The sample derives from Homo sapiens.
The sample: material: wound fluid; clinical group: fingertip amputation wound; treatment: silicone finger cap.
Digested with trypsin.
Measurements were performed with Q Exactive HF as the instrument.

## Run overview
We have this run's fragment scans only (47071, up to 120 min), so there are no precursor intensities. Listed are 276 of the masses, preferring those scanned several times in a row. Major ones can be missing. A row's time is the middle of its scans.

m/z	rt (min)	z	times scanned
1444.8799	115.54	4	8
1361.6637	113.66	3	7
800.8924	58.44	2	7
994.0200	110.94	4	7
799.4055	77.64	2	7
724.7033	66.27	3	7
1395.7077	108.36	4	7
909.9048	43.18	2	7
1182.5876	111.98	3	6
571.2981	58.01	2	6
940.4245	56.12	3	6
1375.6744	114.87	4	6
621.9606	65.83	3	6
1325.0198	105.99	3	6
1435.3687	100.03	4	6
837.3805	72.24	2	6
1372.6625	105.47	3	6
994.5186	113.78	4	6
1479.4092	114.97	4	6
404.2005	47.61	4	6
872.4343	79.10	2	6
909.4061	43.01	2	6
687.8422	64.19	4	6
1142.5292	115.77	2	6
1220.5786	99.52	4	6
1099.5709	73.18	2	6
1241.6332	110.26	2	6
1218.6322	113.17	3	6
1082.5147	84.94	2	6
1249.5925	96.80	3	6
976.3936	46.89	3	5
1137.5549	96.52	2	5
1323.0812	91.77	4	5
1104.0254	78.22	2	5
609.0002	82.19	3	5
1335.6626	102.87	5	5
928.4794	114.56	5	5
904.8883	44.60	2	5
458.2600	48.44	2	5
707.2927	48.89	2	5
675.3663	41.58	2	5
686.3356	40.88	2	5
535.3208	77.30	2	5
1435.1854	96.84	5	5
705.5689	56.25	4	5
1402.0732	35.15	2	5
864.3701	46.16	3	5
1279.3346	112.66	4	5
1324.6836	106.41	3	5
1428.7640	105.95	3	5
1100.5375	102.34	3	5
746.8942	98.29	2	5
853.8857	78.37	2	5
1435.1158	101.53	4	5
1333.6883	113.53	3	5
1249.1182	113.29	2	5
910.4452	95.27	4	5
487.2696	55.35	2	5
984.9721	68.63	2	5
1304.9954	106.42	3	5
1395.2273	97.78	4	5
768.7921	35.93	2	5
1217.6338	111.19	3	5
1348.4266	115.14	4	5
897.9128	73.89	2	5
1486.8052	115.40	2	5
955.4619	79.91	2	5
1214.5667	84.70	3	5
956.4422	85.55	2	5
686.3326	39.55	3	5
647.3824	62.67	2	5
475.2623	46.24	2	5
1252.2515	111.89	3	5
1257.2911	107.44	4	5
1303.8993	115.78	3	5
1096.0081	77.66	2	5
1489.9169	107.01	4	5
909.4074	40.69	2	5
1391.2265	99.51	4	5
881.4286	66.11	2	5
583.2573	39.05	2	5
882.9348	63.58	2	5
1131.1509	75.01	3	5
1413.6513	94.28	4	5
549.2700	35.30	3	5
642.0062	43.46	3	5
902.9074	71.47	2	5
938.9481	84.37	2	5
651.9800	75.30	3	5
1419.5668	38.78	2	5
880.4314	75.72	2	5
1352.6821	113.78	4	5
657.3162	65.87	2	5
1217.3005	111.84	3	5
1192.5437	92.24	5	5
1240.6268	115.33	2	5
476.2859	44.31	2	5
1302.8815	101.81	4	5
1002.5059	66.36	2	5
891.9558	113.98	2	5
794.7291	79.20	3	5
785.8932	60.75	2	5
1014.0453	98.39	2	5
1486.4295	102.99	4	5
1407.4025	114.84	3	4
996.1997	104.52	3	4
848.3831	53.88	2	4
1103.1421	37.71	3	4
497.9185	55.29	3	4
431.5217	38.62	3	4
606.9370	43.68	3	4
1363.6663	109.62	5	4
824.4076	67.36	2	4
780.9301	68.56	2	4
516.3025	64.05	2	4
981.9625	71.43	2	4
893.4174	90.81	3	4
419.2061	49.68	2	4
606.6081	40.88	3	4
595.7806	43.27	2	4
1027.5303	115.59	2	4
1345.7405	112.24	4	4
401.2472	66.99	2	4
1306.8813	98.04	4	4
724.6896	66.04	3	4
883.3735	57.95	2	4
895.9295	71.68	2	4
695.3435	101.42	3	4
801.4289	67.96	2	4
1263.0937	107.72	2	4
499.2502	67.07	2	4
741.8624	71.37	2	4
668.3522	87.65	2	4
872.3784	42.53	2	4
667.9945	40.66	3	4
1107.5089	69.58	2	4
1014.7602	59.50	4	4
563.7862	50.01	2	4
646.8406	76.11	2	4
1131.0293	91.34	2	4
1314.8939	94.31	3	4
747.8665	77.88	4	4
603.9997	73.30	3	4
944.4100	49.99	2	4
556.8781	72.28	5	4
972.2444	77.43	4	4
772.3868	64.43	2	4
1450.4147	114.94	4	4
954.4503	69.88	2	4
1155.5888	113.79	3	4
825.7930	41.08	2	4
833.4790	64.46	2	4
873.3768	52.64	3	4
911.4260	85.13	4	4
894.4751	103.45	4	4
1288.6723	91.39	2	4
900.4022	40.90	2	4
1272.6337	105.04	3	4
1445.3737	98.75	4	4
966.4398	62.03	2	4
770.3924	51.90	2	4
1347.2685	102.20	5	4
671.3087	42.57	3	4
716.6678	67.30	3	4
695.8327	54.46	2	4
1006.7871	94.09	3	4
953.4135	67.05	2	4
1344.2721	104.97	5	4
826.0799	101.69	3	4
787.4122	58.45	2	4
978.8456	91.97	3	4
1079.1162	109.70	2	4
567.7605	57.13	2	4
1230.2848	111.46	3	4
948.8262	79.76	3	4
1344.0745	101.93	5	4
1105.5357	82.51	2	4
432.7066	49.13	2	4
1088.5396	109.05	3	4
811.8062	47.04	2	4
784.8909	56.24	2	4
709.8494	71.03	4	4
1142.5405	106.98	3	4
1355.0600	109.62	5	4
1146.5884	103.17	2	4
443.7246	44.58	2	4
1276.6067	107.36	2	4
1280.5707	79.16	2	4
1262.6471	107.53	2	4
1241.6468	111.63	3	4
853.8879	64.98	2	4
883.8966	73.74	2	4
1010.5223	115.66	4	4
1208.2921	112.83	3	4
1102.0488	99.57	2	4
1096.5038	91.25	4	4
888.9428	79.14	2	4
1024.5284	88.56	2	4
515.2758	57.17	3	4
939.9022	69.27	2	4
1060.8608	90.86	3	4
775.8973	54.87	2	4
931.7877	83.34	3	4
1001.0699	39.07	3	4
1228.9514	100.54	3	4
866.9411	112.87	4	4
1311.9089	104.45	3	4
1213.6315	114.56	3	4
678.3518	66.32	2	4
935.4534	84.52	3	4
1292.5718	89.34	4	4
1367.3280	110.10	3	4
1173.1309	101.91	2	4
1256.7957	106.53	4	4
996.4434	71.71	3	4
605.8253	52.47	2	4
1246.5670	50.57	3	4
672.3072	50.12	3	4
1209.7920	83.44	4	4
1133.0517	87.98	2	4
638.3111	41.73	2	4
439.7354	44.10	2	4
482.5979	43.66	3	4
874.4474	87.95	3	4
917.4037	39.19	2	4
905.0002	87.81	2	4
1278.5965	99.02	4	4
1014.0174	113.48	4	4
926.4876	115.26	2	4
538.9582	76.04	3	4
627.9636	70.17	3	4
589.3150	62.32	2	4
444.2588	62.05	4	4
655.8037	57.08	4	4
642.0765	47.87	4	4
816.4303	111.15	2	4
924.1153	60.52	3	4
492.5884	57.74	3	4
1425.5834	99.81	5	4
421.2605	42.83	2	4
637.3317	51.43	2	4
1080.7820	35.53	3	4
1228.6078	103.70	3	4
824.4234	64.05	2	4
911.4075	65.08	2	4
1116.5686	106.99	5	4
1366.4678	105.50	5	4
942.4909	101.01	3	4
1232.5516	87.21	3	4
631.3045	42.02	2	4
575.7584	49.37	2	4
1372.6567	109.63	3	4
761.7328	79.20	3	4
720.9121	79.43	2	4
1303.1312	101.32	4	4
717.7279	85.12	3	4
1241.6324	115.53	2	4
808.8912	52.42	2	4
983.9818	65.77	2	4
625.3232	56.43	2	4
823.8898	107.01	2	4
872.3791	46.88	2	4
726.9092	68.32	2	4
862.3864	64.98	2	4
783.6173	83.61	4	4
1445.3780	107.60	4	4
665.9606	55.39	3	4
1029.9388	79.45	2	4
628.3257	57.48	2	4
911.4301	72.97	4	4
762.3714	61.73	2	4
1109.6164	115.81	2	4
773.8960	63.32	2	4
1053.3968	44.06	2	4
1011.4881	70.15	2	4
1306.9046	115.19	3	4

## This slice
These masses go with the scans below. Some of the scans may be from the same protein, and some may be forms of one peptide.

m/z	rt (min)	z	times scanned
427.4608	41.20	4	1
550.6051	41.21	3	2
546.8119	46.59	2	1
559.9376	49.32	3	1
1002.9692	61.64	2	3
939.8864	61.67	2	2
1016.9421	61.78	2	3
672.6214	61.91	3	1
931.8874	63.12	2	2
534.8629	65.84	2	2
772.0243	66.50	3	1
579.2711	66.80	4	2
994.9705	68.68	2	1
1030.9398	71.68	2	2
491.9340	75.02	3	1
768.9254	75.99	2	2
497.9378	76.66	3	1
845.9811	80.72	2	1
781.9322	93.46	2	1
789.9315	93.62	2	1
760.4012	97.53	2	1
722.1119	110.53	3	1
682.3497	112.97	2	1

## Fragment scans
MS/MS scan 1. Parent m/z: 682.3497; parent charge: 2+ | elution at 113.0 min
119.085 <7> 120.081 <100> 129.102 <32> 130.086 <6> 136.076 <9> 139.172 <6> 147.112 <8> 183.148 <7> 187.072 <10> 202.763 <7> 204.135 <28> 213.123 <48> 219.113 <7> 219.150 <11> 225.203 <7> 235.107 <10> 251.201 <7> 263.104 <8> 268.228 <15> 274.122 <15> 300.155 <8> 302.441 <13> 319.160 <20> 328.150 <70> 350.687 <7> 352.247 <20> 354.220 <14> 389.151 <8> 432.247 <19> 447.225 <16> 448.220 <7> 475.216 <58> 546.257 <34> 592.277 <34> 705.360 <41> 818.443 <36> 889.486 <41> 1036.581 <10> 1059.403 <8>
Proposed peptide: [Formyl]-LADFALLC[Carbamidomethyl]LDGK
Chance of being right: 90%
Fragment annotation:
120.08 → imm. F
328.15 → b3
475.22 → b4
213.12 → b2
705.36 → y6
889.49 → y8
818.44 → y7
592.28 → y5
546.26 → b5
129.10 → y1-H2O
204.14 → y2
319.16 → y3
432.25 → y4
447.23 → a4
274.12 → int. LC[Carbamidomethyl]
187.07 → int. AD
235.11 → int. DF-CO
147.11 → y1
300.16 → a3
389.15 → int. C[Carbamidomethyl]LD
263.10 → int. DF
219.11 → int. FA
130.09 → y1-NH3

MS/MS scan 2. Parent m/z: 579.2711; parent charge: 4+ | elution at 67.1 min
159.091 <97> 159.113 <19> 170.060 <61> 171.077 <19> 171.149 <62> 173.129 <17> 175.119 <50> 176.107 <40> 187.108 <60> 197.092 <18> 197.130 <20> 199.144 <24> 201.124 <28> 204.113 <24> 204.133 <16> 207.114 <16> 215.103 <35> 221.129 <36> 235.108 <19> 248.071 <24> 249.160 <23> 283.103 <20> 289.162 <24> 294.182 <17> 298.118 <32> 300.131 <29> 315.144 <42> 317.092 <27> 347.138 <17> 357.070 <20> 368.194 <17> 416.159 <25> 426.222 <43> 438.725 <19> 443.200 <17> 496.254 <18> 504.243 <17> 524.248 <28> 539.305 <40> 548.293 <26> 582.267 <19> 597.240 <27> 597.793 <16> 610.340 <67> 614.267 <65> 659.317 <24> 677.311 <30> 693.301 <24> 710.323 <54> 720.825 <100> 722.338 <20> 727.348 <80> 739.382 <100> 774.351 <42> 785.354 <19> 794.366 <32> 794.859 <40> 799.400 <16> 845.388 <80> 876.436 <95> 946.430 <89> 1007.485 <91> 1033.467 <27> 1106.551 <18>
Proposed peptide: WQQGNIFSC[Carbamidomethyl]SVMHEALHNR
Chance of being right: 99%
Fragment annotation:
720.83 → y12^2+
739.38 → y6
159.09 → imm. W
876.44 → y7
1007.49 → y8
727.35 → b6
610.34 → y5
614.27 → b5
187.11 → int. SV
710.32 → b6-NH3
175.12 → y1
426.22 → y3
315.14 → b2
539.31 → y4
298.12 → b2-NH3
794.37 → y13^2+
677.31 → y11^2+
300.13 → int. QGN
597.24 → b5-NH3
248.07 → int. SC[Carbamidomethyl]
289.16 → y2
785.35 → y13-H2O^2+
438.73 → y7^2+
159.11 → int. SV-CO
235.11 → int. FS
1106.55 → y9
347.14 → int. C[Carbamidomethyl]SV
504.24 → y8^2+
443.20 → b3
207.11 → int. FS-CO

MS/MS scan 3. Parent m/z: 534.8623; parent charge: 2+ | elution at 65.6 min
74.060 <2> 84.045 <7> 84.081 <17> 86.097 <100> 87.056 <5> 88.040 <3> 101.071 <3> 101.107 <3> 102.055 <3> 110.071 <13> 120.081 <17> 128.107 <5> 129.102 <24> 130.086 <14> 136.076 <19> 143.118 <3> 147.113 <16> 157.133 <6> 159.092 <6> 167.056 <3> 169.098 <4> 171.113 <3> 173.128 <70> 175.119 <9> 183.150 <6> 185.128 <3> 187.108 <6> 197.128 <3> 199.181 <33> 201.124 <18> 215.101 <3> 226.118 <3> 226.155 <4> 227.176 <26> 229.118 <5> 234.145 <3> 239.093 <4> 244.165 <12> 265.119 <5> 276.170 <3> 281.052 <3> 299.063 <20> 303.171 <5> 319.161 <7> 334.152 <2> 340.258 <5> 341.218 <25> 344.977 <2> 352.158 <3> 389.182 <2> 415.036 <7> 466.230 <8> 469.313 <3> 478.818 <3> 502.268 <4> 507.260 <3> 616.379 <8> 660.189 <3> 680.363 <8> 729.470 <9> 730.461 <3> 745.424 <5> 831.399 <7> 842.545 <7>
Proposed peptide: ILLLFKPPK
Chance of being right: 99%
Fragment annotation:
86.10 → imm. L/I
199.18 → a2
227.18 → b2
341.22 → y3
129.10 → y1-H2O
84.08 → imm. K-NH3
120.08 → imm. F
147.11 → y1
130.09 → y1-NH3
244.17 → y2
729.47 → y6
616.38 → y5
842.55 → y7
340.26 → b3
226.16 → y2-H2O
276.17 → int. FK
469.31 → y4
101.11 → imm. K

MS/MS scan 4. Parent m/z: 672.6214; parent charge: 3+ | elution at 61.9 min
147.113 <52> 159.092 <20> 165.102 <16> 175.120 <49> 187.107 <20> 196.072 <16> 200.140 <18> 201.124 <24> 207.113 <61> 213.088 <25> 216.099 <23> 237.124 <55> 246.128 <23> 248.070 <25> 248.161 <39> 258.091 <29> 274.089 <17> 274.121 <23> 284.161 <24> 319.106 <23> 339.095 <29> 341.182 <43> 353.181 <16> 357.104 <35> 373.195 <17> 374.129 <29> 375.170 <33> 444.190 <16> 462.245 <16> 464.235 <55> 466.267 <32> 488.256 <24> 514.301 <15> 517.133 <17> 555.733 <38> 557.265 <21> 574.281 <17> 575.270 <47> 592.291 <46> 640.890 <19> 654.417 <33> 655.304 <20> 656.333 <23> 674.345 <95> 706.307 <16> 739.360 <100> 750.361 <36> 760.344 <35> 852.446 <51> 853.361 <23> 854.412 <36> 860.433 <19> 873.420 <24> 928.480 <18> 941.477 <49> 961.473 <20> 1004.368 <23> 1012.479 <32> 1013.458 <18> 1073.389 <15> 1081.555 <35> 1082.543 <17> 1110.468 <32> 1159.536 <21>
Proposed peptide: N[Ammonia-loss]GSDC[Carbamidomethyl]PDKFC[Carbamidomethyl]LFQSETK
Chance of being right: 70%
Fragment annotation:
739.36 → y6
464.24 → y4
147.11 → y1
852.45 → y7
575.27 → y5-NH3
592.29 → y5
341.18 → int. PDK
248.16 → y2
750.36 → y12^2+
357.10 → b4
1012.48 → y8
339.10 → b4-H2O
1004.37 → b9
1159.54 → y9
517.13 → b5
574.28 → y5-H2O

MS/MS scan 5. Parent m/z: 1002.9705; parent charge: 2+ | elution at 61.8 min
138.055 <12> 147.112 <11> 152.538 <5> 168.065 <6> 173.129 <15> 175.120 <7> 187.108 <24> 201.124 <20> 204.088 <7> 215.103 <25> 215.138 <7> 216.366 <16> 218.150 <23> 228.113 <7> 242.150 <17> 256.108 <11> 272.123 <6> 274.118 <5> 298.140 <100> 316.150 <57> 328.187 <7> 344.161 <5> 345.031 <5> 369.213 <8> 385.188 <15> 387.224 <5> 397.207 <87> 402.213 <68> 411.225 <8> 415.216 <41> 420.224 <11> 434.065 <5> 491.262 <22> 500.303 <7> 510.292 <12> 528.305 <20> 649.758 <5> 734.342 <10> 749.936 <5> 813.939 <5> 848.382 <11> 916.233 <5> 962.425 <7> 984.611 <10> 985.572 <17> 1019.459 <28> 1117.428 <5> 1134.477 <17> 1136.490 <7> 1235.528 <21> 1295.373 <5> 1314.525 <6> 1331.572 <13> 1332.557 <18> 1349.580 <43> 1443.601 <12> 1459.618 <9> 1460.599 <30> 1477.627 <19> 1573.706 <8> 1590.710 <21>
Proposed peptide: DVTVLQNTDGNNNEAW[Oxidation]AK
Chance of being right: 90%
Fragment annotation:
298.14 → b3-H2O
397.21 → b4-H2O
402.21 → y3-H2O
316.15 → b3
1349.58 → y12
415.22 → b4
1460.60 → y13-NH3
1019.46 → y9
215.10 → b2
187.11 → a2
218.15 → y2
491.26 → y4
1590.71 → y14
1235.53 → y11
201.12 → y2-NH3
528.31 → b5
1477.63 → y13
1332.56 → y12-NH3
242.15 → int. LQ
1134.48 → y10
1331.57 → y12-H2O
510.29 → b5-H2O
420.22 → y3
147.11 → y1
848.38 → y7
734.34 → y6
1459.62 → y13-H2O
1573.71 → y14-NH3
500.30 → a5
962.43 → y8
274.12 → int. AW[Oxidation]
387.22 → a4

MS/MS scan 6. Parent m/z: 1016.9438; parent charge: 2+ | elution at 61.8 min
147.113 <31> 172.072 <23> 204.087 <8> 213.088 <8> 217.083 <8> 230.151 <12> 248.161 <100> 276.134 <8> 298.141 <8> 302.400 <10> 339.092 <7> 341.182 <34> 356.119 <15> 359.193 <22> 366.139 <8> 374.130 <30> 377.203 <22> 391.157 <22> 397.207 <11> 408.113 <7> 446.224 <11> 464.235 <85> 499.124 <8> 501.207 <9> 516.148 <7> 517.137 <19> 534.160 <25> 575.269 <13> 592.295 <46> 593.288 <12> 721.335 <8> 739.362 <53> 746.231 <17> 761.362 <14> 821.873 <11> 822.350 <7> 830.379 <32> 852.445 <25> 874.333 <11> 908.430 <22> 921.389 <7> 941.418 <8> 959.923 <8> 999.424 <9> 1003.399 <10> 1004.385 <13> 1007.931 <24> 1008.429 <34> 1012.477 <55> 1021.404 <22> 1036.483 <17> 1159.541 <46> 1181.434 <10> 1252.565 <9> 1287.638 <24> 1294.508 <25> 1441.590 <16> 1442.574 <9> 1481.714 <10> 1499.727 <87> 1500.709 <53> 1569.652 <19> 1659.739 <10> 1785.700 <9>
Proposed peptide: NGSDC[Carbamidomethyl]PDKFC[Carbamidomethyl]LFQSETK
Chance of being right: 99%
Fragment annotation:
248.16 → y2
1499.73 → y12
464.24 → y4
1012.48 → y8
739.36 → y6
592.30 → y5
1159.54 → y9
1008.43 → p-NH3^2+
341.18 → int. PDK
830.38 → y13^2+
147.11 → y1
374.13 → b4
534.16 → b5
852.45 → y7
1294.51 → b11
1007.93 → p-H2O^2+
1287.64 → y10
172.07 → b2
377.20 → y3
1021.40 → b9
359.19 → y3-H2O
1569.65 → b13
517.14 → b5-NH3
746.23 → b7
1441.59 → b12
356.12 → b4-H2O
761.36 → int. PDKFC[Carbamidomethyl]L
575.27 → y5-NH3
1004.39 → b9-NH3
230.15 → y2-H2O
821.87 → y13-NH3^2+
446.22 → y4-H2O
874.33 → b8
1659.74 → y13
1481.71 → y12-H2O
1003.40 → b9-H2O
1181.43 → b10
1785.70 → b15
276.13 → int. FQ
217.08 → int. SE
213.09 → int. PD
959.92 → y16^2+
516.15 → b5-H2O

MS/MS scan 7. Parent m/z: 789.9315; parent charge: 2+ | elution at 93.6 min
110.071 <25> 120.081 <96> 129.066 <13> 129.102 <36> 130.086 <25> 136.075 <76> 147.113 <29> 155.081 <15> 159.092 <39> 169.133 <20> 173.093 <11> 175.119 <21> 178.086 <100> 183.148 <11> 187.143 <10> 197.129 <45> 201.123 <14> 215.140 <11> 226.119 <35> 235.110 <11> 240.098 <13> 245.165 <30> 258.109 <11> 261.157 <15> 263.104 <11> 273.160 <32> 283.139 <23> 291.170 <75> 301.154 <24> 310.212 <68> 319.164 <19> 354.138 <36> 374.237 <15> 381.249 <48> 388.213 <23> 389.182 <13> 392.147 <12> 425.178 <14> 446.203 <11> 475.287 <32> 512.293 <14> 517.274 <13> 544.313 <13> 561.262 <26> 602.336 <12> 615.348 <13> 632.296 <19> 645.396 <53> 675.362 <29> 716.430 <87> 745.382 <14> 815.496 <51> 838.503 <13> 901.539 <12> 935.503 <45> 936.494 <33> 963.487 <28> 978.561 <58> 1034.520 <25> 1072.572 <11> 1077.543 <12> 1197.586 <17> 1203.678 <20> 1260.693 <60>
Proposed peptide: [Acetyl]-YLGPQYVAGITNLK
Chance of being right: 75%
Fragment annotation:
178.09 → a1
716.43 → y7
136.08 → imm. Y
291.17 → a2
1260.69 → y12
978.56 → y9
645.40 → y6
815.50 → y8
129.10 → y1-H2O
475.29 → y4
147.11 → y1
130.09 → y1-NH3
301.15 → b2-H2O
283.14 → int. GPQ
1203.68 → y11
319.16 → b2
374.24 → y3
389.18 → int. PQY
602.34 → y11^2+
446.20 → int. GPQY

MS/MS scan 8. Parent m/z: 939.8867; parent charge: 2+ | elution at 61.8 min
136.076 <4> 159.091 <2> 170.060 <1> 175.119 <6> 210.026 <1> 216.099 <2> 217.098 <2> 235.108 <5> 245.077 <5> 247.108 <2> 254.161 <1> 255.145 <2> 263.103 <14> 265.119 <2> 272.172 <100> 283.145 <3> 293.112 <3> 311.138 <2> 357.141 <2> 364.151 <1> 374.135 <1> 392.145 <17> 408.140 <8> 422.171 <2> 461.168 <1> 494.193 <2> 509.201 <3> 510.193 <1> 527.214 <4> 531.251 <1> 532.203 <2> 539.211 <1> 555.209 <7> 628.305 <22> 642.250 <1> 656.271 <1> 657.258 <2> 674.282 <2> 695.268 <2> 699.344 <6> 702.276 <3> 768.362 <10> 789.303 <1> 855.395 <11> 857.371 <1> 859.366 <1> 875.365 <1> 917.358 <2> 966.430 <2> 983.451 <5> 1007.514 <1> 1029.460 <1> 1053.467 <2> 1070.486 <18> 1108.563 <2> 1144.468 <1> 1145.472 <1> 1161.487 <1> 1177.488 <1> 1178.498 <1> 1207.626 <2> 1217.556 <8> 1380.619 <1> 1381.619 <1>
Proposed peptide: unassigned

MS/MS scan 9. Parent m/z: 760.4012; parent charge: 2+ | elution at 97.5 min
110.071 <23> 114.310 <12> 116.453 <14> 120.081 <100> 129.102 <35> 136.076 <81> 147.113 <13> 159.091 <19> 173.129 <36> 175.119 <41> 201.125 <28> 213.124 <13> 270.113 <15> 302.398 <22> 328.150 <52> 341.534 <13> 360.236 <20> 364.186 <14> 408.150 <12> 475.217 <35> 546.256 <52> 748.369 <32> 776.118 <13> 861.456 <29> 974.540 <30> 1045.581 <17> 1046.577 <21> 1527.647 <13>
Against scan 1, this peptide measures about 156.10 Da heavier. The peaks in common include that scan's b2, b3, b4 and b5. Shifted by that mass: scan 1's y2 to 360.24 (y3 here), y5 to 748.37 (y6 here), y6 to 861.46 (y7 here), y7 to 974.54 (y8 here), y8 to 1045.58 (y9 here).
Proposed peptide: [Formyl]-LADFALLC[Carbamidomethyl]LDGKR
Chance of being right: 90%
Fragment annotation:
120.08 → imm. F
546.26 → b5
328.15 → b3
175.12 → y1
475.22 → b4
748.37 → y6
974.54 → y8
861.46 → y7
1046.58 → y9 isotope
360.24 → y3
1045.58 → y9
213.12 → b2

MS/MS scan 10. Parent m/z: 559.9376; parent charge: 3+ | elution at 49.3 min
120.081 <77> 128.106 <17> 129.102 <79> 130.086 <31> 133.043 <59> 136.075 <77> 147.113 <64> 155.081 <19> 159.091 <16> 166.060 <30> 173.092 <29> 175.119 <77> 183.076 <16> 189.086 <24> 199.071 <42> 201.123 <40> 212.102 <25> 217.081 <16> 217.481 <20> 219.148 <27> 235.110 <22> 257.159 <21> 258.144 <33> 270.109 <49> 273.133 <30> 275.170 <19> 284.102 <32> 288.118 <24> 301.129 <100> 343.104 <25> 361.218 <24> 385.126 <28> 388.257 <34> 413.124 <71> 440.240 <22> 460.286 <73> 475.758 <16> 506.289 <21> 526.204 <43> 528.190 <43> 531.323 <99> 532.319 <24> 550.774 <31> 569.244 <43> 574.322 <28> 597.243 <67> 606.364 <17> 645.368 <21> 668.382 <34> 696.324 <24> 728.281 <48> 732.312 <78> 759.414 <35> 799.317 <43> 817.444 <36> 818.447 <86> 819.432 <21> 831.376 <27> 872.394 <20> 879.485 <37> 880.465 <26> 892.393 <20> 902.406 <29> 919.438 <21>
Proposed peptide: [Formyl]-SC[Carbamidomethyl]HLAMAPNHAVVSR
Chance of being right: 55%
Alternative assignments: S[Formyl]C[Carbamidomethyl]HLAMAPNHAVVSR (30%)
Too few site-determining ions to place the modification firmly.
Fragment annotation for the first candidate:
531.32 → y5
175.12 → y1
460.29 → y4
413.12 → b3
597.24 → b5
133.04 → imm. C(cam)
728.28 → b6
526.20 → b4
569.24 → a5
799.32 → b7
879.49 → y8
668.38 → y6
385.13 → a3
361.22 → y3
440.24 → y8^2+
257.16 → y5-H2O^2+
475.76 → y9^2+

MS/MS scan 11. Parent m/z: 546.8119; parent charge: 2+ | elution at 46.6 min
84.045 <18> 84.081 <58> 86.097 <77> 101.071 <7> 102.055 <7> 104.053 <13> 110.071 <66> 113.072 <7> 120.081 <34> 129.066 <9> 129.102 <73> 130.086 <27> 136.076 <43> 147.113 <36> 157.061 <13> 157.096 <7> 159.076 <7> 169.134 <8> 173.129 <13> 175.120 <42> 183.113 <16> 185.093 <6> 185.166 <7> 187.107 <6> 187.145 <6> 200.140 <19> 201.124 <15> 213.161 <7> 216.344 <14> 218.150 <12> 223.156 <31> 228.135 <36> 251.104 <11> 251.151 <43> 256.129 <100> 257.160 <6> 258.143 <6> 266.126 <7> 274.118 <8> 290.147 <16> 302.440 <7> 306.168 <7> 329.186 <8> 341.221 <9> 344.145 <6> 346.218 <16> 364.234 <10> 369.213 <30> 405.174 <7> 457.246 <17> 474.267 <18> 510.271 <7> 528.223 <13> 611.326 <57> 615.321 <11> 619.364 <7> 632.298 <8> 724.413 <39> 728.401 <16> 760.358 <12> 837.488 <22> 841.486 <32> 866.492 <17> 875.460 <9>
Proposed peptide: [Formyl]-QVLLHQQAK
Chance of being right: 90%
Fragment annotation:
256.13 → b2
86.10 → imm. L/I
129.10 → y1-H2O
110.07 → imm. H
84.08 → imm. K-NH3
611.33 → y5
251.15 → int. LH
724.41 → y6
228.14 → a2
147.11 → y1
223.16 → int. LH-CO
369.21 → b3
130.09 → y1-NH3
837.49 → y7
200.14 → y2-H2O
84.05 → imm. Q-NH3
474.27 → y4
201.12 → y2-NH3
157.06 → b1
218.15 → y2
364.23 → int. LLH
341.22 → a3
129.07 → a1
306.17 → y5^2+
266.13 → int. HQ
213.16 → int. VL
185.17 → int. VL-CO
101.07 → imm. Q

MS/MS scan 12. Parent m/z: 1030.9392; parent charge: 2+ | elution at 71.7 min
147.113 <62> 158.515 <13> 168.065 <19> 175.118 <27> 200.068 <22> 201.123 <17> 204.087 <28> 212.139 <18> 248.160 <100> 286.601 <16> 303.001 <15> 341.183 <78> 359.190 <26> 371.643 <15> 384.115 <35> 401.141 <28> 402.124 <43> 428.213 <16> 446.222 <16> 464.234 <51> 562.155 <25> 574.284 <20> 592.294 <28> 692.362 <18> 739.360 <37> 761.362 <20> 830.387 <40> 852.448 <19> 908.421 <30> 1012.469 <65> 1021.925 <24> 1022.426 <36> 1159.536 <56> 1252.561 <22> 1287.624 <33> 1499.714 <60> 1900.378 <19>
Compared with scan 6, this peptide measures about 27.99 Da heavier. The peaks in common include scan 6's y5, y6, y7, y8, y9, y10, y12 and y13^2+. Moved by the same mass: scan 6's b2 to 200.07, b4 to 402.12, b5 to 562.16.
Proposed peptide: [Formyl]-NGSDC[Carbamidomethyl]PDKFC[Carbamidomethyl]LFQSETK
Chance of being right: 85%
Fragment annotation:
248.16 → y2
341.18 → int. PDK
1012.47 → y8
147.11 → y1
1499.71 → y12
1159.54 → y9
464.23 → y4
402.12 → b4
830.39 → y13^2+
739.36 → y6
1022.43 → p-NH3^2+
384.12 → b4-H2O
1287.62 → y10
592.29 → y5
359.19 → y3-H2O
562.16 → b5
1021.93 → p-H2O^2+
200.07 → b2
761.36 → int. PDKFC[Carbamidomethyl]L
574.28 → y5-H2O
852.45 → y7
446.22 → y4-H2O

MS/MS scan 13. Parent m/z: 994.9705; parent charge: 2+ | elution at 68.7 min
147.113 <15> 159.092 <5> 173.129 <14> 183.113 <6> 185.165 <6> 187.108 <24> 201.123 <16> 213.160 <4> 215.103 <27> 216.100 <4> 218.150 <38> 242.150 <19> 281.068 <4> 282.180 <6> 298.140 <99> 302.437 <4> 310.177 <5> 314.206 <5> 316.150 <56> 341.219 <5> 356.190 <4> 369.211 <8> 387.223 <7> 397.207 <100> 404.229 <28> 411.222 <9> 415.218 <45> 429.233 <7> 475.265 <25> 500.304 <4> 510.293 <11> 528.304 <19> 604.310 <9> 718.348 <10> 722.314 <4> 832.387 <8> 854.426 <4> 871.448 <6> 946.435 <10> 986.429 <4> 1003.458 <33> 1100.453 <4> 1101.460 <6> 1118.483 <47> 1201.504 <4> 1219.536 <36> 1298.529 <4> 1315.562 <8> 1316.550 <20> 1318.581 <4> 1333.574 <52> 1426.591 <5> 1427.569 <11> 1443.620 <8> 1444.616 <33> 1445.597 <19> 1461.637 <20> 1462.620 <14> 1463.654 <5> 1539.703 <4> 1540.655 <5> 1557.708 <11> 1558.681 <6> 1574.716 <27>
Relative to scan 5, the neutral mass is about 16.00 Da lighter. The peaks in common include scan 5's b2, b3, b4, b5, y1 and y2. Moved by the same mass: that scan's y3 to 404.23, y4 to 475.27, y6 to 718.35, y7 to 832.39, y8 to 946.44.
Proposed peptide: DVTVLQNTDGNNNEAWAK
Chance of being right: 99%
Fragment annotation:
397.21 → b4-H2O
298.14 → b3-H2O
316.15 → b3
1333.57 → y12
1118.48 → y10
415.22 → b4
218.15 → y2
1219.54 → y11
1003.46 → y9
1444.62 → y13-NH3
404.23 → y3
1574.72 → y14
215.10 → b2
475.27 → y4
187.11 → a2
1461.64 → y13
1316.55 → y12-NH3
528.30 → b5
242.15 → int. LQ
201.12 → y2-NH3
147.11 → y1
510.29 → b5-H2O
718.35 → y6
946.44 → y8
604.31 → y5
1315.56 → y12-H2O
1443.62 → y13-H2O
832.39 → y7
387.22 → a4
1101.46 → y10-NH3
185.17 → int. VL-CO
871.45 → b8
314.21 → int. TVL
341.22 → int. VLQ
159.09 → imm. W
986.43 → y9-NH3
213.16 → int. VL
722.31 → y13-H2O^2+
500.30 → a5
854.43 → b8-NH3
356.19 → int. LQN
216.10 → int. NT

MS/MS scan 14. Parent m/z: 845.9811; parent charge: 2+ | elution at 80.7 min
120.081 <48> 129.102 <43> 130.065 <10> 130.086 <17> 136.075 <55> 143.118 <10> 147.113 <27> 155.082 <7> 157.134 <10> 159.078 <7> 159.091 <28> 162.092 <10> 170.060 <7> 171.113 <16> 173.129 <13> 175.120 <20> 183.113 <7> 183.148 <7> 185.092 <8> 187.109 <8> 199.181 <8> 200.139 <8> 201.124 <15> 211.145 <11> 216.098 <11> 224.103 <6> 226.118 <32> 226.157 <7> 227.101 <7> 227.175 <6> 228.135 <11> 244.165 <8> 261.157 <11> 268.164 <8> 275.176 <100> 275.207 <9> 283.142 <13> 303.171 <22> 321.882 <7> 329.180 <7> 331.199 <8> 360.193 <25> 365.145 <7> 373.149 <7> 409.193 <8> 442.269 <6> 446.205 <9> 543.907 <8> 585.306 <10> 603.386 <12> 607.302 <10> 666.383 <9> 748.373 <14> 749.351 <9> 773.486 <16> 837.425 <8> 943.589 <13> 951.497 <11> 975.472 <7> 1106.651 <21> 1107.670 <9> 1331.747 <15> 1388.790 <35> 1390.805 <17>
Proposed peptide: [Delta:H(2)C(2)]-YLGPQYVAGITNLKK
Chance of being right: 85%
Fragment annotation:
275.18 → a2
136.08 → imm. Y
129.10 → y1-H2O
1388.79 → y13
226.12 → int. PQ
147.11 → y1
360.19 → b3
303.17 → b2
1106.65 → y10
130.09 → y1-NH3
171.11 → int. LG
773.49 → y7
1331.75 → y12
748.37 → b6
943.59 → y9
283.14 → int. GPQ
603.39 → y5
216.10 → int. TN
228.14 → int. NL
585.31 → b5
143.12 → int. LG-CO
162.09 → a1
666.38 → y12^2+
275.21 → y2
446.21 → int. GPQY
200.14 → int. NL-CO
268.16 → int. LGP
329.18 → int. ITN
155.08 → int. GP
442.27 → int. ITNL

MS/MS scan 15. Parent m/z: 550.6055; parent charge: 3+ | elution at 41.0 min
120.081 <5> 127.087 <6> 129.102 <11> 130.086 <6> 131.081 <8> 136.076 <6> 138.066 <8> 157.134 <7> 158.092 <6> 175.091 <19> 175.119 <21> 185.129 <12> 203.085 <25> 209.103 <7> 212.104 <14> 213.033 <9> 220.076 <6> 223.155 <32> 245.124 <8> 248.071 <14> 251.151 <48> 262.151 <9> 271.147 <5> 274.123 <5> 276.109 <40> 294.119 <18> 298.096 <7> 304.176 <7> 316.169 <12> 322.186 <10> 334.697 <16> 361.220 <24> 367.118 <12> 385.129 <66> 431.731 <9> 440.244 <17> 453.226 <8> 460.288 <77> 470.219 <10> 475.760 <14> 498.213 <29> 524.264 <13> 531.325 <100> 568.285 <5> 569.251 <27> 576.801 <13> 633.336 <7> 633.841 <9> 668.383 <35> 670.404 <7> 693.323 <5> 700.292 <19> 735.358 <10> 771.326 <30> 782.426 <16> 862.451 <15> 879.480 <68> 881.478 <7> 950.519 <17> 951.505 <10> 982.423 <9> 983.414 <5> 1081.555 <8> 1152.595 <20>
Proposed peptide: SC[Carbamidomethyl]HLAMAPNHAVVSR
Chance of being right: 99%
Fragment annotation:
531.33 → y5
460.29 → y4
879.48 → y8
385.13 → b3
251.15 → int. HL
668.38 → y6
223.16 → int. HL-CO
771.33 → b7
498.21 → b4
569.25 → b5
203.09 → int. AM
361.22 → y3
175.12 → y1
1152.60 → y11
700.29 → b6
175.09 → int. AM-CO
440.24 → y8^2+
950.52 → y9
334.70 → y6^2+
782.43 → y7
862.45 → y8-NH3
475.76 → y9^2+
212.10 → int. PN
248.07 → b2
576.80 → y11^2+
185.13 → int. LA
316.17 → int. LAM
367.12 → b3-H2O
322.19 → int. HLA
470.22 → a4
262.15 → y2
431.73 → y8-NH3^2+
982.42 → b9
245.12 → y2-NH3
1081.56 → y10
453.23 → int. HLAM
298.10 → int. C[Carbamidomethyl]H
209.10 → int. HA
157.13 → int. LA-CO
220.08 → a2
158.09 → y1-NH3
274.12 → int. AMA
568.29 → y11-NH3^2+

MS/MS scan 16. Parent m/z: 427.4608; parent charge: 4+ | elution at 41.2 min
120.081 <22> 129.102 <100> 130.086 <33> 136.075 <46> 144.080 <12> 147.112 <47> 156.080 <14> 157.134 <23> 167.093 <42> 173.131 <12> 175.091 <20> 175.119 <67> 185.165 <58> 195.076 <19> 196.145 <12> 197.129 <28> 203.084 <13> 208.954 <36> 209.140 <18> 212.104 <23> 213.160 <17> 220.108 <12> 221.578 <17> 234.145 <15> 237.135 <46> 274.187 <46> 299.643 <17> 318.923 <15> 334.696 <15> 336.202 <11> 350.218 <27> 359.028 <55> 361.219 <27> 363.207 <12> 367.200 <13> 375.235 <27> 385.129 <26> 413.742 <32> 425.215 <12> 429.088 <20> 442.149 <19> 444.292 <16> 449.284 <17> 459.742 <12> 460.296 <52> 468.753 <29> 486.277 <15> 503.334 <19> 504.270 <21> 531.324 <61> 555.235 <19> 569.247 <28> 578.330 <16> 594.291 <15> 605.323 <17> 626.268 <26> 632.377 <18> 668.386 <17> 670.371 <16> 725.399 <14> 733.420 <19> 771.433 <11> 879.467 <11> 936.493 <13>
Against scan 15, this peptide measures about 57.02 Da heavier. Recurring here: that scan's b3, b5, y1, y3, y4 and y5. Shifted by that mass, divided by the ion's charge: that scan's y6 to 725.40, y6^2+ to 363.21, y8 to 936.49, y8^2+ to 468.75, y9^2+ to 504.27.
Proposed peptide: SC[Carbamidomethyl]HLAMAPNH[Carbamidomethyl]AVVSR
Chance of being right: 55%
Alternative assignments: SC[Carbamidomethyl]H[Carbamidomethyl]LAMAPNHAVVSR (10%); [Carbamidomethyl]-SC[Carbamidomethyl]HLAMAPNHAVVSR (5%)
Too few site-determining ions to place the modification firmly.
Fragment annotation for the first candidate:
175.12 → y1
531.32 → y5
460.30 → y4
468.75 → y8^2+
569.25 → b5
361.22 → y3
385.13 → b3
504.27 → y9^2+
605.32 → y11^2+
725.40 → y6
936.49 → y8
363.21 → y6^2+
459.74 → y8-H2O^2+

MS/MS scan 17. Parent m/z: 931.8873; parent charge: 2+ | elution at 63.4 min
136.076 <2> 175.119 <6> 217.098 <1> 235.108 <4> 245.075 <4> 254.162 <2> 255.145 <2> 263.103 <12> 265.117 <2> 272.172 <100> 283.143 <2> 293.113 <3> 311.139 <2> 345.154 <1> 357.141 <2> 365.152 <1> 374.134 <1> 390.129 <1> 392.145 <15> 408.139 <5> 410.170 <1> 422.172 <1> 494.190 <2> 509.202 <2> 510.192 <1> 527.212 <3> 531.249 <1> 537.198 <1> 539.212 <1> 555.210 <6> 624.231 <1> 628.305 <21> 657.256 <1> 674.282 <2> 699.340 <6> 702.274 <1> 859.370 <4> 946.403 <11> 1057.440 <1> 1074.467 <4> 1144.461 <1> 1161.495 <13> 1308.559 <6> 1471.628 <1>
Proposed peptide: FDEYFSQSC[Carbamidomethyl]APGSDPR
Chance of being right: 99%
Fragment annotation:
272.17 → y2
628.31 → y6
392.15 → b3
1161.50 → y11
263.10 → b2
946.40 → y9
555.21 → b4
699.34 → y7
1308.56 → y12
175.12 → y1
408.14 → int. DEY
235.11 → a2
859.37 → y8
1074.47 → y10
245.08 → int. DE
527.21 → a4
293.11 → int. EY
311.14 → int. YF
136.08 → imm. Y
255.15 → y2-NH3
357.14 → int. PGSD
265.12 → int. EY-CO
283.14 → int. YF-CO
674.28 → a5
254.16 → y2-H2O
702.27 → b5
1057.44 → y10-NH3
531.25 → y5
1144.46 → y11-NH3
1471.63 → y13
537.20 → b4-H2O
374.13 → b3-H2O
390.13 → int. DEY-H2O

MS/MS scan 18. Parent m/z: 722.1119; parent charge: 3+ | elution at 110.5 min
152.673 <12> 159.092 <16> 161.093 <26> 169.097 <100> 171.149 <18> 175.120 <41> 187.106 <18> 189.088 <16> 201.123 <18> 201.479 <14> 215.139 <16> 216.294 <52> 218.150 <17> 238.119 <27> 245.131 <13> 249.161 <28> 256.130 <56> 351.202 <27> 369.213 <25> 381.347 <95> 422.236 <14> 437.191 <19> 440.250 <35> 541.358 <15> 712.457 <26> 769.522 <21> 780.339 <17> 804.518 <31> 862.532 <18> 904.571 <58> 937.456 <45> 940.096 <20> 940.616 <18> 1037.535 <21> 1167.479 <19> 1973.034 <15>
Proposed peptide: STPASLALPFVLILTVPLRR
Chance of being right: 90%
Fragment annotation:
904.57 → y16^2+
256.13 → int. PAS
175.12 → y1
440.25 → int. PASLA
804.52 → y14^2+
238.12 → int. PAS-H2O
712.46 → y12^2+
161.09 → a2
369.21 → int. PASL
940.10 → y17^2+
189.09 → b2
541.36 → y4

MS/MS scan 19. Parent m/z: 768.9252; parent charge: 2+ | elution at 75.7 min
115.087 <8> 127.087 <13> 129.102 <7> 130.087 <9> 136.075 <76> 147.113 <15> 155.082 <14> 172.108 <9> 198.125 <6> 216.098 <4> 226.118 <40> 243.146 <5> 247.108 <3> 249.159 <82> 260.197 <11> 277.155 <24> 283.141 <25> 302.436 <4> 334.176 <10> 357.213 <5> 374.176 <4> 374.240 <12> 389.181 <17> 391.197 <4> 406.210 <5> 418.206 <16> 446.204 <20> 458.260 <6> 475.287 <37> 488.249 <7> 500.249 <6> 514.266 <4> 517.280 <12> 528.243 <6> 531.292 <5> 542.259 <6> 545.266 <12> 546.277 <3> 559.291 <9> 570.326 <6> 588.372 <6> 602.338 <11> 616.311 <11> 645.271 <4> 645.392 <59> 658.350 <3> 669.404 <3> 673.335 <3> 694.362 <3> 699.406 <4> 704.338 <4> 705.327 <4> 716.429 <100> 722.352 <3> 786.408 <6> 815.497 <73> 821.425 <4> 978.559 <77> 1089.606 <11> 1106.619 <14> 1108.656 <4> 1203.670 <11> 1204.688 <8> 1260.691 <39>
Proposed peptide: YLGPQYVAGITNLK
Chance of being right: 99%
Fragment annotation:
716.43 → y7
249.16 → a2
978.56 → y9
136.08 → imm. Y
815.50 → y8
645.39 → y6
226.12 → int. PQ
1260.69 → y12
475.29 → y4
283.14 → int. GPQ
277.16 → b2
446.20 → int. GPQY
389.18 → int. PQY
147.11 → y1
1106.62 → y10
155.08 → int. GP
127.09 → int. GP-CO
374.24 → y3
602.34 → y11^2+
260.20 → y2
1203.67 → y11
616.31 → int. PQYVAG
334.18 → b3
559.29 → b5
130.09 → y1-NH3
129.10 → y1-H2O
488.25 → int. PQYV
542.26 → b5-NH3
588.37 → y5
198.13 → int. PQ-CO
458.26 → y4-NH3
531.29 → a5
357.21 → y3-NH3
699.41 → y7-NH3
704.34 → b6-H2O
391.20 → int. QYV
821.43 → b7
216.10 → int. TN
705.33 → b6-NH3
722.35 → b6

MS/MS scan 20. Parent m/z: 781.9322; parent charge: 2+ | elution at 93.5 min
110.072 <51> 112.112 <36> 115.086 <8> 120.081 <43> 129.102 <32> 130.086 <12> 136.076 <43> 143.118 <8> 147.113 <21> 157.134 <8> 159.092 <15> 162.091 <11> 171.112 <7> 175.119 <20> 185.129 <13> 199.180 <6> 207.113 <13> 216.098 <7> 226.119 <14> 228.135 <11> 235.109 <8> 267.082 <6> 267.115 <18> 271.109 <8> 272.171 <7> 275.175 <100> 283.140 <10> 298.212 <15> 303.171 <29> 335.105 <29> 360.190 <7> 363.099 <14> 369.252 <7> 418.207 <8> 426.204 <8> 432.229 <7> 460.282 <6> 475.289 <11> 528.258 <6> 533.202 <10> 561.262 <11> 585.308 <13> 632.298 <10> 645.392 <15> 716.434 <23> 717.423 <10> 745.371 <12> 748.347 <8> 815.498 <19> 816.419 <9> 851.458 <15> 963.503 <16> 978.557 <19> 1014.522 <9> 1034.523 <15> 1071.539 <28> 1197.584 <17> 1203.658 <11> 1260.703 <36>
Relative to scan 19, this peptide measures about 26.01 Da heavier. Recurring here: scan 19's y1, y4, y6, y7, y8, y9, y11 and y12. Moved by the same mass: that scan's b2 to 303.17, b3 to 360.19, b5 to 585.31.
Proposed peptide: [Delta:H(2)C(2)]-YLGPQYVAGITNLK
Chance of being right: 85%
Fragment annotation:
275.18 → a2
136.08 → imm. Y
1260.70 → y12
129.10 → y1-H2O
303.17 → b2
1071.54 → b10-NH3
716.43 → y7
147.11 → y1
815.50 → y8
978.56 → y9
645.39 → y6
226.12 → int. PQ
585.31 → b5
130.09 → y1-NH3
1203.66 → y11
475.29 → y4
162.09 → a1
228.14 → int. NL
283.14 → int. GPQ
143.12 → int. LG-CO
171.11 → int. LG
360.19 → b3
216.10 → int. TN

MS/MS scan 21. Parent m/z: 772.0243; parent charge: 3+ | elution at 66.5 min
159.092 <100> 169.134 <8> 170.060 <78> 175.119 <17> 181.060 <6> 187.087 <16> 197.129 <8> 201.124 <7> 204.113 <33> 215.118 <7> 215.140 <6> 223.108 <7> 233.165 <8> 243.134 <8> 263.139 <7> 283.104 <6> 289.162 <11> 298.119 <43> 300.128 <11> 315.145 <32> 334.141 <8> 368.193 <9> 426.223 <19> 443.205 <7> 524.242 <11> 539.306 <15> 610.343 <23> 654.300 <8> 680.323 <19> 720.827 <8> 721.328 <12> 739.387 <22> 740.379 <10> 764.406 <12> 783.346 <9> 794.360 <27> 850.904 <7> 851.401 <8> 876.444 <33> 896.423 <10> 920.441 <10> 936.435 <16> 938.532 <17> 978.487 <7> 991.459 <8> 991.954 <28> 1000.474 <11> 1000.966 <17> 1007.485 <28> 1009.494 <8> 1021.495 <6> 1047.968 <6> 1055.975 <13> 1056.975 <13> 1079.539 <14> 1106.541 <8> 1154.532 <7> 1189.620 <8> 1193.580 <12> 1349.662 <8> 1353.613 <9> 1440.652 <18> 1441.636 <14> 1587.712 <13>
The same neutral mass as scan 2, at another charge. The peaks in common include scan 2's y4, y5, y6, y7, y8, y9, y12^2+ and y13^2+.
Proposed peptide: WQQGNIFSC[Carbamidomethyl]SVMHEALHNR
Chance of being right: 99%
Fragment annotation:
159.09 → imm. W
298.12 → b2-NH3
876.44 → y7
315.15 → b2
991.95 → y17-NH3^2+
1007.49 → y8
794.36 → y13^2+
610.34 → y5
739.39 → y6
426.22 → y3
1440.65 → y12
175.12 → y1
936.44 → y16^2+
539.31 → y4
1587.71 → y13
1055.98 → y18-NH3^2+
1193.58 → y10
721.33 → y12^2+ isotope
1000.47 → y17^2+
289.16 → y2
300.13 → int. QGN
1353.61 → y11
1106.54 → y9
720.83 → y12^2+
851.40 → y14^2+ isotope
991.46 → y17-H2O^2+
443.21 → b3
850.90 → y14^2+

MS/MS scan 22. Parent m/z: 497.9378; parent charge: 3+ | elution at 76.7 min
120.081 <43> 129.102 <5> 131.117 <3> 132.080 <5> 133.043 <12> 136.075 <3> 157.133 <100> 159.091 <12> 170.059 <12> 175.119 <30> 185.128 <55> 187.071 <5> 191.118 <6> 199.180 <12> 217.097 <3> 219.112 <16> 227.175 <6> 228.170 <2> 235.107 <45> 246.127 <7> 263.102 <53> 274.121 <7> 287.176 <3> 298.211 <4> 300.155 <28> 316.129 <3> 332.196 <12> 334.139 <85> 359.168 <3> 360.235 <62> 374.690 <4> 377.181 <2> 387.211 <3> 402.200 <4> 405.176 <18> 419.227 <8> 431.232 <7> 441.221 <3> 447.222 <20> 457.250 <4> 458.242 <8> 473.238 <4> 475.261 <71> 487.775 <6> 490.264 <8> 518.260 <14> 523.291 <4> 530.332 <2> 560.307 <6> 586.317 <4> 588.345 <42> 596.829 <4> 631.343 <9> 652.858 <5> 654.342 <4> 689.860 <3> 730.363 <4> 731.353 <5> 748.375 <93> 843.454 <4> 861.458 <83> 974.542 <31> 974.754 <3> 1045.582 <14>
Relative to scan 9, the neutral mass is about 28.00 Da lighter. The peaks in common include scan 9's y1, y3, y6, y7, y8 and y9. Shifted by that mass: that scan's b2 to 185.13, b3 to 300.16, b4 to 447.22, b5 to 518.26.
Proposed peptide: LADFALLC[Carbamidomethyl]LDGKR
Chance of being right: 99%
Fragment annotation:
157.13 → a2
748.38 → y6
334.14 → int. ADF
861.46 → y7
475.26 → y4
360.24 → y3
185.13 → b2
263.10 → int. DF
235.11 → int. DF-CO
120.08 → imm. F
588.35 → y5
974.54 → y8
175.12 → y1
300.16 → b3
447.22 → b4
405.18 → int. ADFA
219.11 → int. FA
1045.58 → y9
518.26 → b5
199.18 → int. LL-CO
332.20 → int. FAL
133.04 → imm. C(cam)
631.34 → b6
458.24 → int. ALLC[Carbamidomethyl]
419.23 → a4
490.26 → a5
431.23 → y7^2+
274.12 → int. LC[Carbamidomethyl]
246.13 → int. LC[Carbamidomethyl]-CO
191.12 → int. FA-CO
487.78 → y8^2+
227.18 → int. LL
731.35 → y6-NH3
187.07 → int. AD
596.83 → y10^2+
654.34 → y11^2+
374.69 → y6^2+
730.36 → y6-H2O
457.25 → y4-H2O
523.29 → y9^2+
843.45 → y7-H2O
298.21 → int. ALL
689.86 → y12^2+

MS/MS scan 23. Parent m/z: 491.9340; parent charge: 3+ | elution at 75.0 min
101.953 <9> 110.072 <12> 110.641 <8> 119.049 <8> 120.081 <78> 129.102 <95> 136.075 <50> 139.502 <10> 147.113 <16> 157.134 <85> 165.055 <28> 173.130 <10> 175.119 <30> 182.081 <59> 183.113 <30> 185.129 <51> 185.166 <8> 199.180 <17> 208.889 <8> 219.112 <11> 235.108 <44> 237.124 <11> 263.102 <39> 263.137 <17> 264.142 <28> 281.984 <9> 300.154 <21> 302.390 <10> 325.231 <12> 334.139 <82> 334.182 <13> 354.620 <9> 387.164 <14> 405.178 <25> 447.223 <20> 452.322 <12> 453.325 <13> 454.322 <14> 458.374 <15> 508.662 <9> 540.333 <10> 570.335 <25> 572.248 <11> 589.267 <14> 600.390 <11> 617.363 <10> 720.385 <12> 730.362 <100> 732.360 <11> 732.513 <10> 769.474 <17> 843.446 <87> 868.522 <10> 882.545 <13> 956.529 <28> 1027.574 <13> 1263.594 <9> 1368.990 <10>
Compared with scan 22, the neutral mass is about 18.01 Da lighter. Recurring here: that scan's b2, b3, b4 and y1. Shifted by that mass: scan 22's y5 to 570.34, y6 to 730.36, y7 to 843.45, y8 to 956.53, y9 to 1027.57.
Proposed peptide: LADFALLC[Carbamidomethyl]LD[Dehydrated]GKR
Chance of being right: 85%
Fragment annotation:
730.36 → y6
843.45 → y7
157.13 → a2
334.14 → int. ADF
120.08 → imm. F
185.13 → b2
175.12 → y1
956.53 → y8
570.34 → y5
405.18 → int. ADFA
300.15 → b3
447.22 → b4
1027.57 → y9

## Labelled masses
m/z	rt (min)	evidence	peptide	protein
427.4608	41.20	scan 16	SC[Carbamidomethyl]HLAMAPNH[Carbamidomethyl]AVVSR (uncertain)	LTF, if the peptide is right
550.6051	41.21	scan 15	SC[Carbamidomethyl]HLAMAPNHAVVSR	LTF
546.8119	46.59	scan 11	[Formyl]-QVLLHQQAK	LTF
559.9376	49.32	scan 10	[Formyl]-SC[Carbamidomethyl]HLAMAPNHAVVSR (site uncertain)	LTF
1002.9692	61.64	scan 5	DVTVLQNTDGNNNEAW[Oxidation]AK	LTF
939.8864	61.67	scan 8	unassigned	-
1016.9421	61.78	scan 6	NGSDC[Carbamidomethyl]PDKFC[Carbamidomethyl]LFQSETK	LTF
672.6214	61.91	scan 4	N[Ammonia-loss]GSDC[Carbamidomethyl]PDKFC[Carbamidomethyl]LFQSETK (uncertain)	LTF, if the peptide is right
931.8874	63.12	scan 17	FDEYFSQSC[Carbamidomethyl]APGSDPR	LTF
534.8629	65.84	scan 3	ILLLFKPPK	SLC4A1
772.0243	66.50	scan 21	WQQGNIFSC[Carbamidomethyl]SVMHEALHNR	IGHG3
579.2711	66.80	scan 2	WQQGNIFSC[Carbamidomethyl]SVMHEALHNR	IGHG3
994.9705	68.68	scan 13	DVTVLQNTDGNNNEAWAK	LTF
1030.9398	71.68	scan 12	[Formyl]-NGSDC[Carbamidomethyl]PDKFC[Carbamidomethyl]LFQSETK	LTF
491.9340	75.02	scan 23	LADFALLC[Carbamidomethyl]LD[Dehydrated]GKR	LTF
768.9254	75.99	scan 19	YLGPQYVAGITNLK	LTF
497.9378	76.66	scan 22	LADFALLC[Carbamidomethyl]LDGKR	LTF
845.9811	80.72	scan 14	[Delta:H(2)C(2)]-YLGPQYVAGITNLKK	LTF
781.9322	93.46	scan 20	[Delta:H(2)C(2)]-YLGPQYVAGITNLK	LTF
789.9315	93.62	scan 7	[Acetyl]-YLGPQYVAGITNLK (uncertain)	LTF, if the peptide is right
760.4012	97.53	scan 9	[Formyl]-LADFALLC[Carbamidomethyl]LDGKR	LTF
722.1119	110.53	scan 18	STPASLALPFVLILTVPLRR	SLC4A1
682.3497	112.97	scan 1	[Formyl]-LADFALLC[Carbamidomethyl]LDGK	LTF

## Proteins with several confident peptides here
- Scans 1, 5, 6, 9, 10, 11, 12, 13, 14, 15, 17, 19, 20, 22 and 23: 9 peptides of Lactotransferrin (LTF, P02788). These scans cover residues 504-519, 566-583, 587-599, 607-621, 630-638, 642-658 and 681-695 of its 710 residues. Scans 4, 7 and 16 may belong here too.
- Scans 3 and 18: 2 peptides of Band 3 anion transport protein (SLC4A1, P02730). These scans cover residues 809-817 and 852-871 of its 911 residues.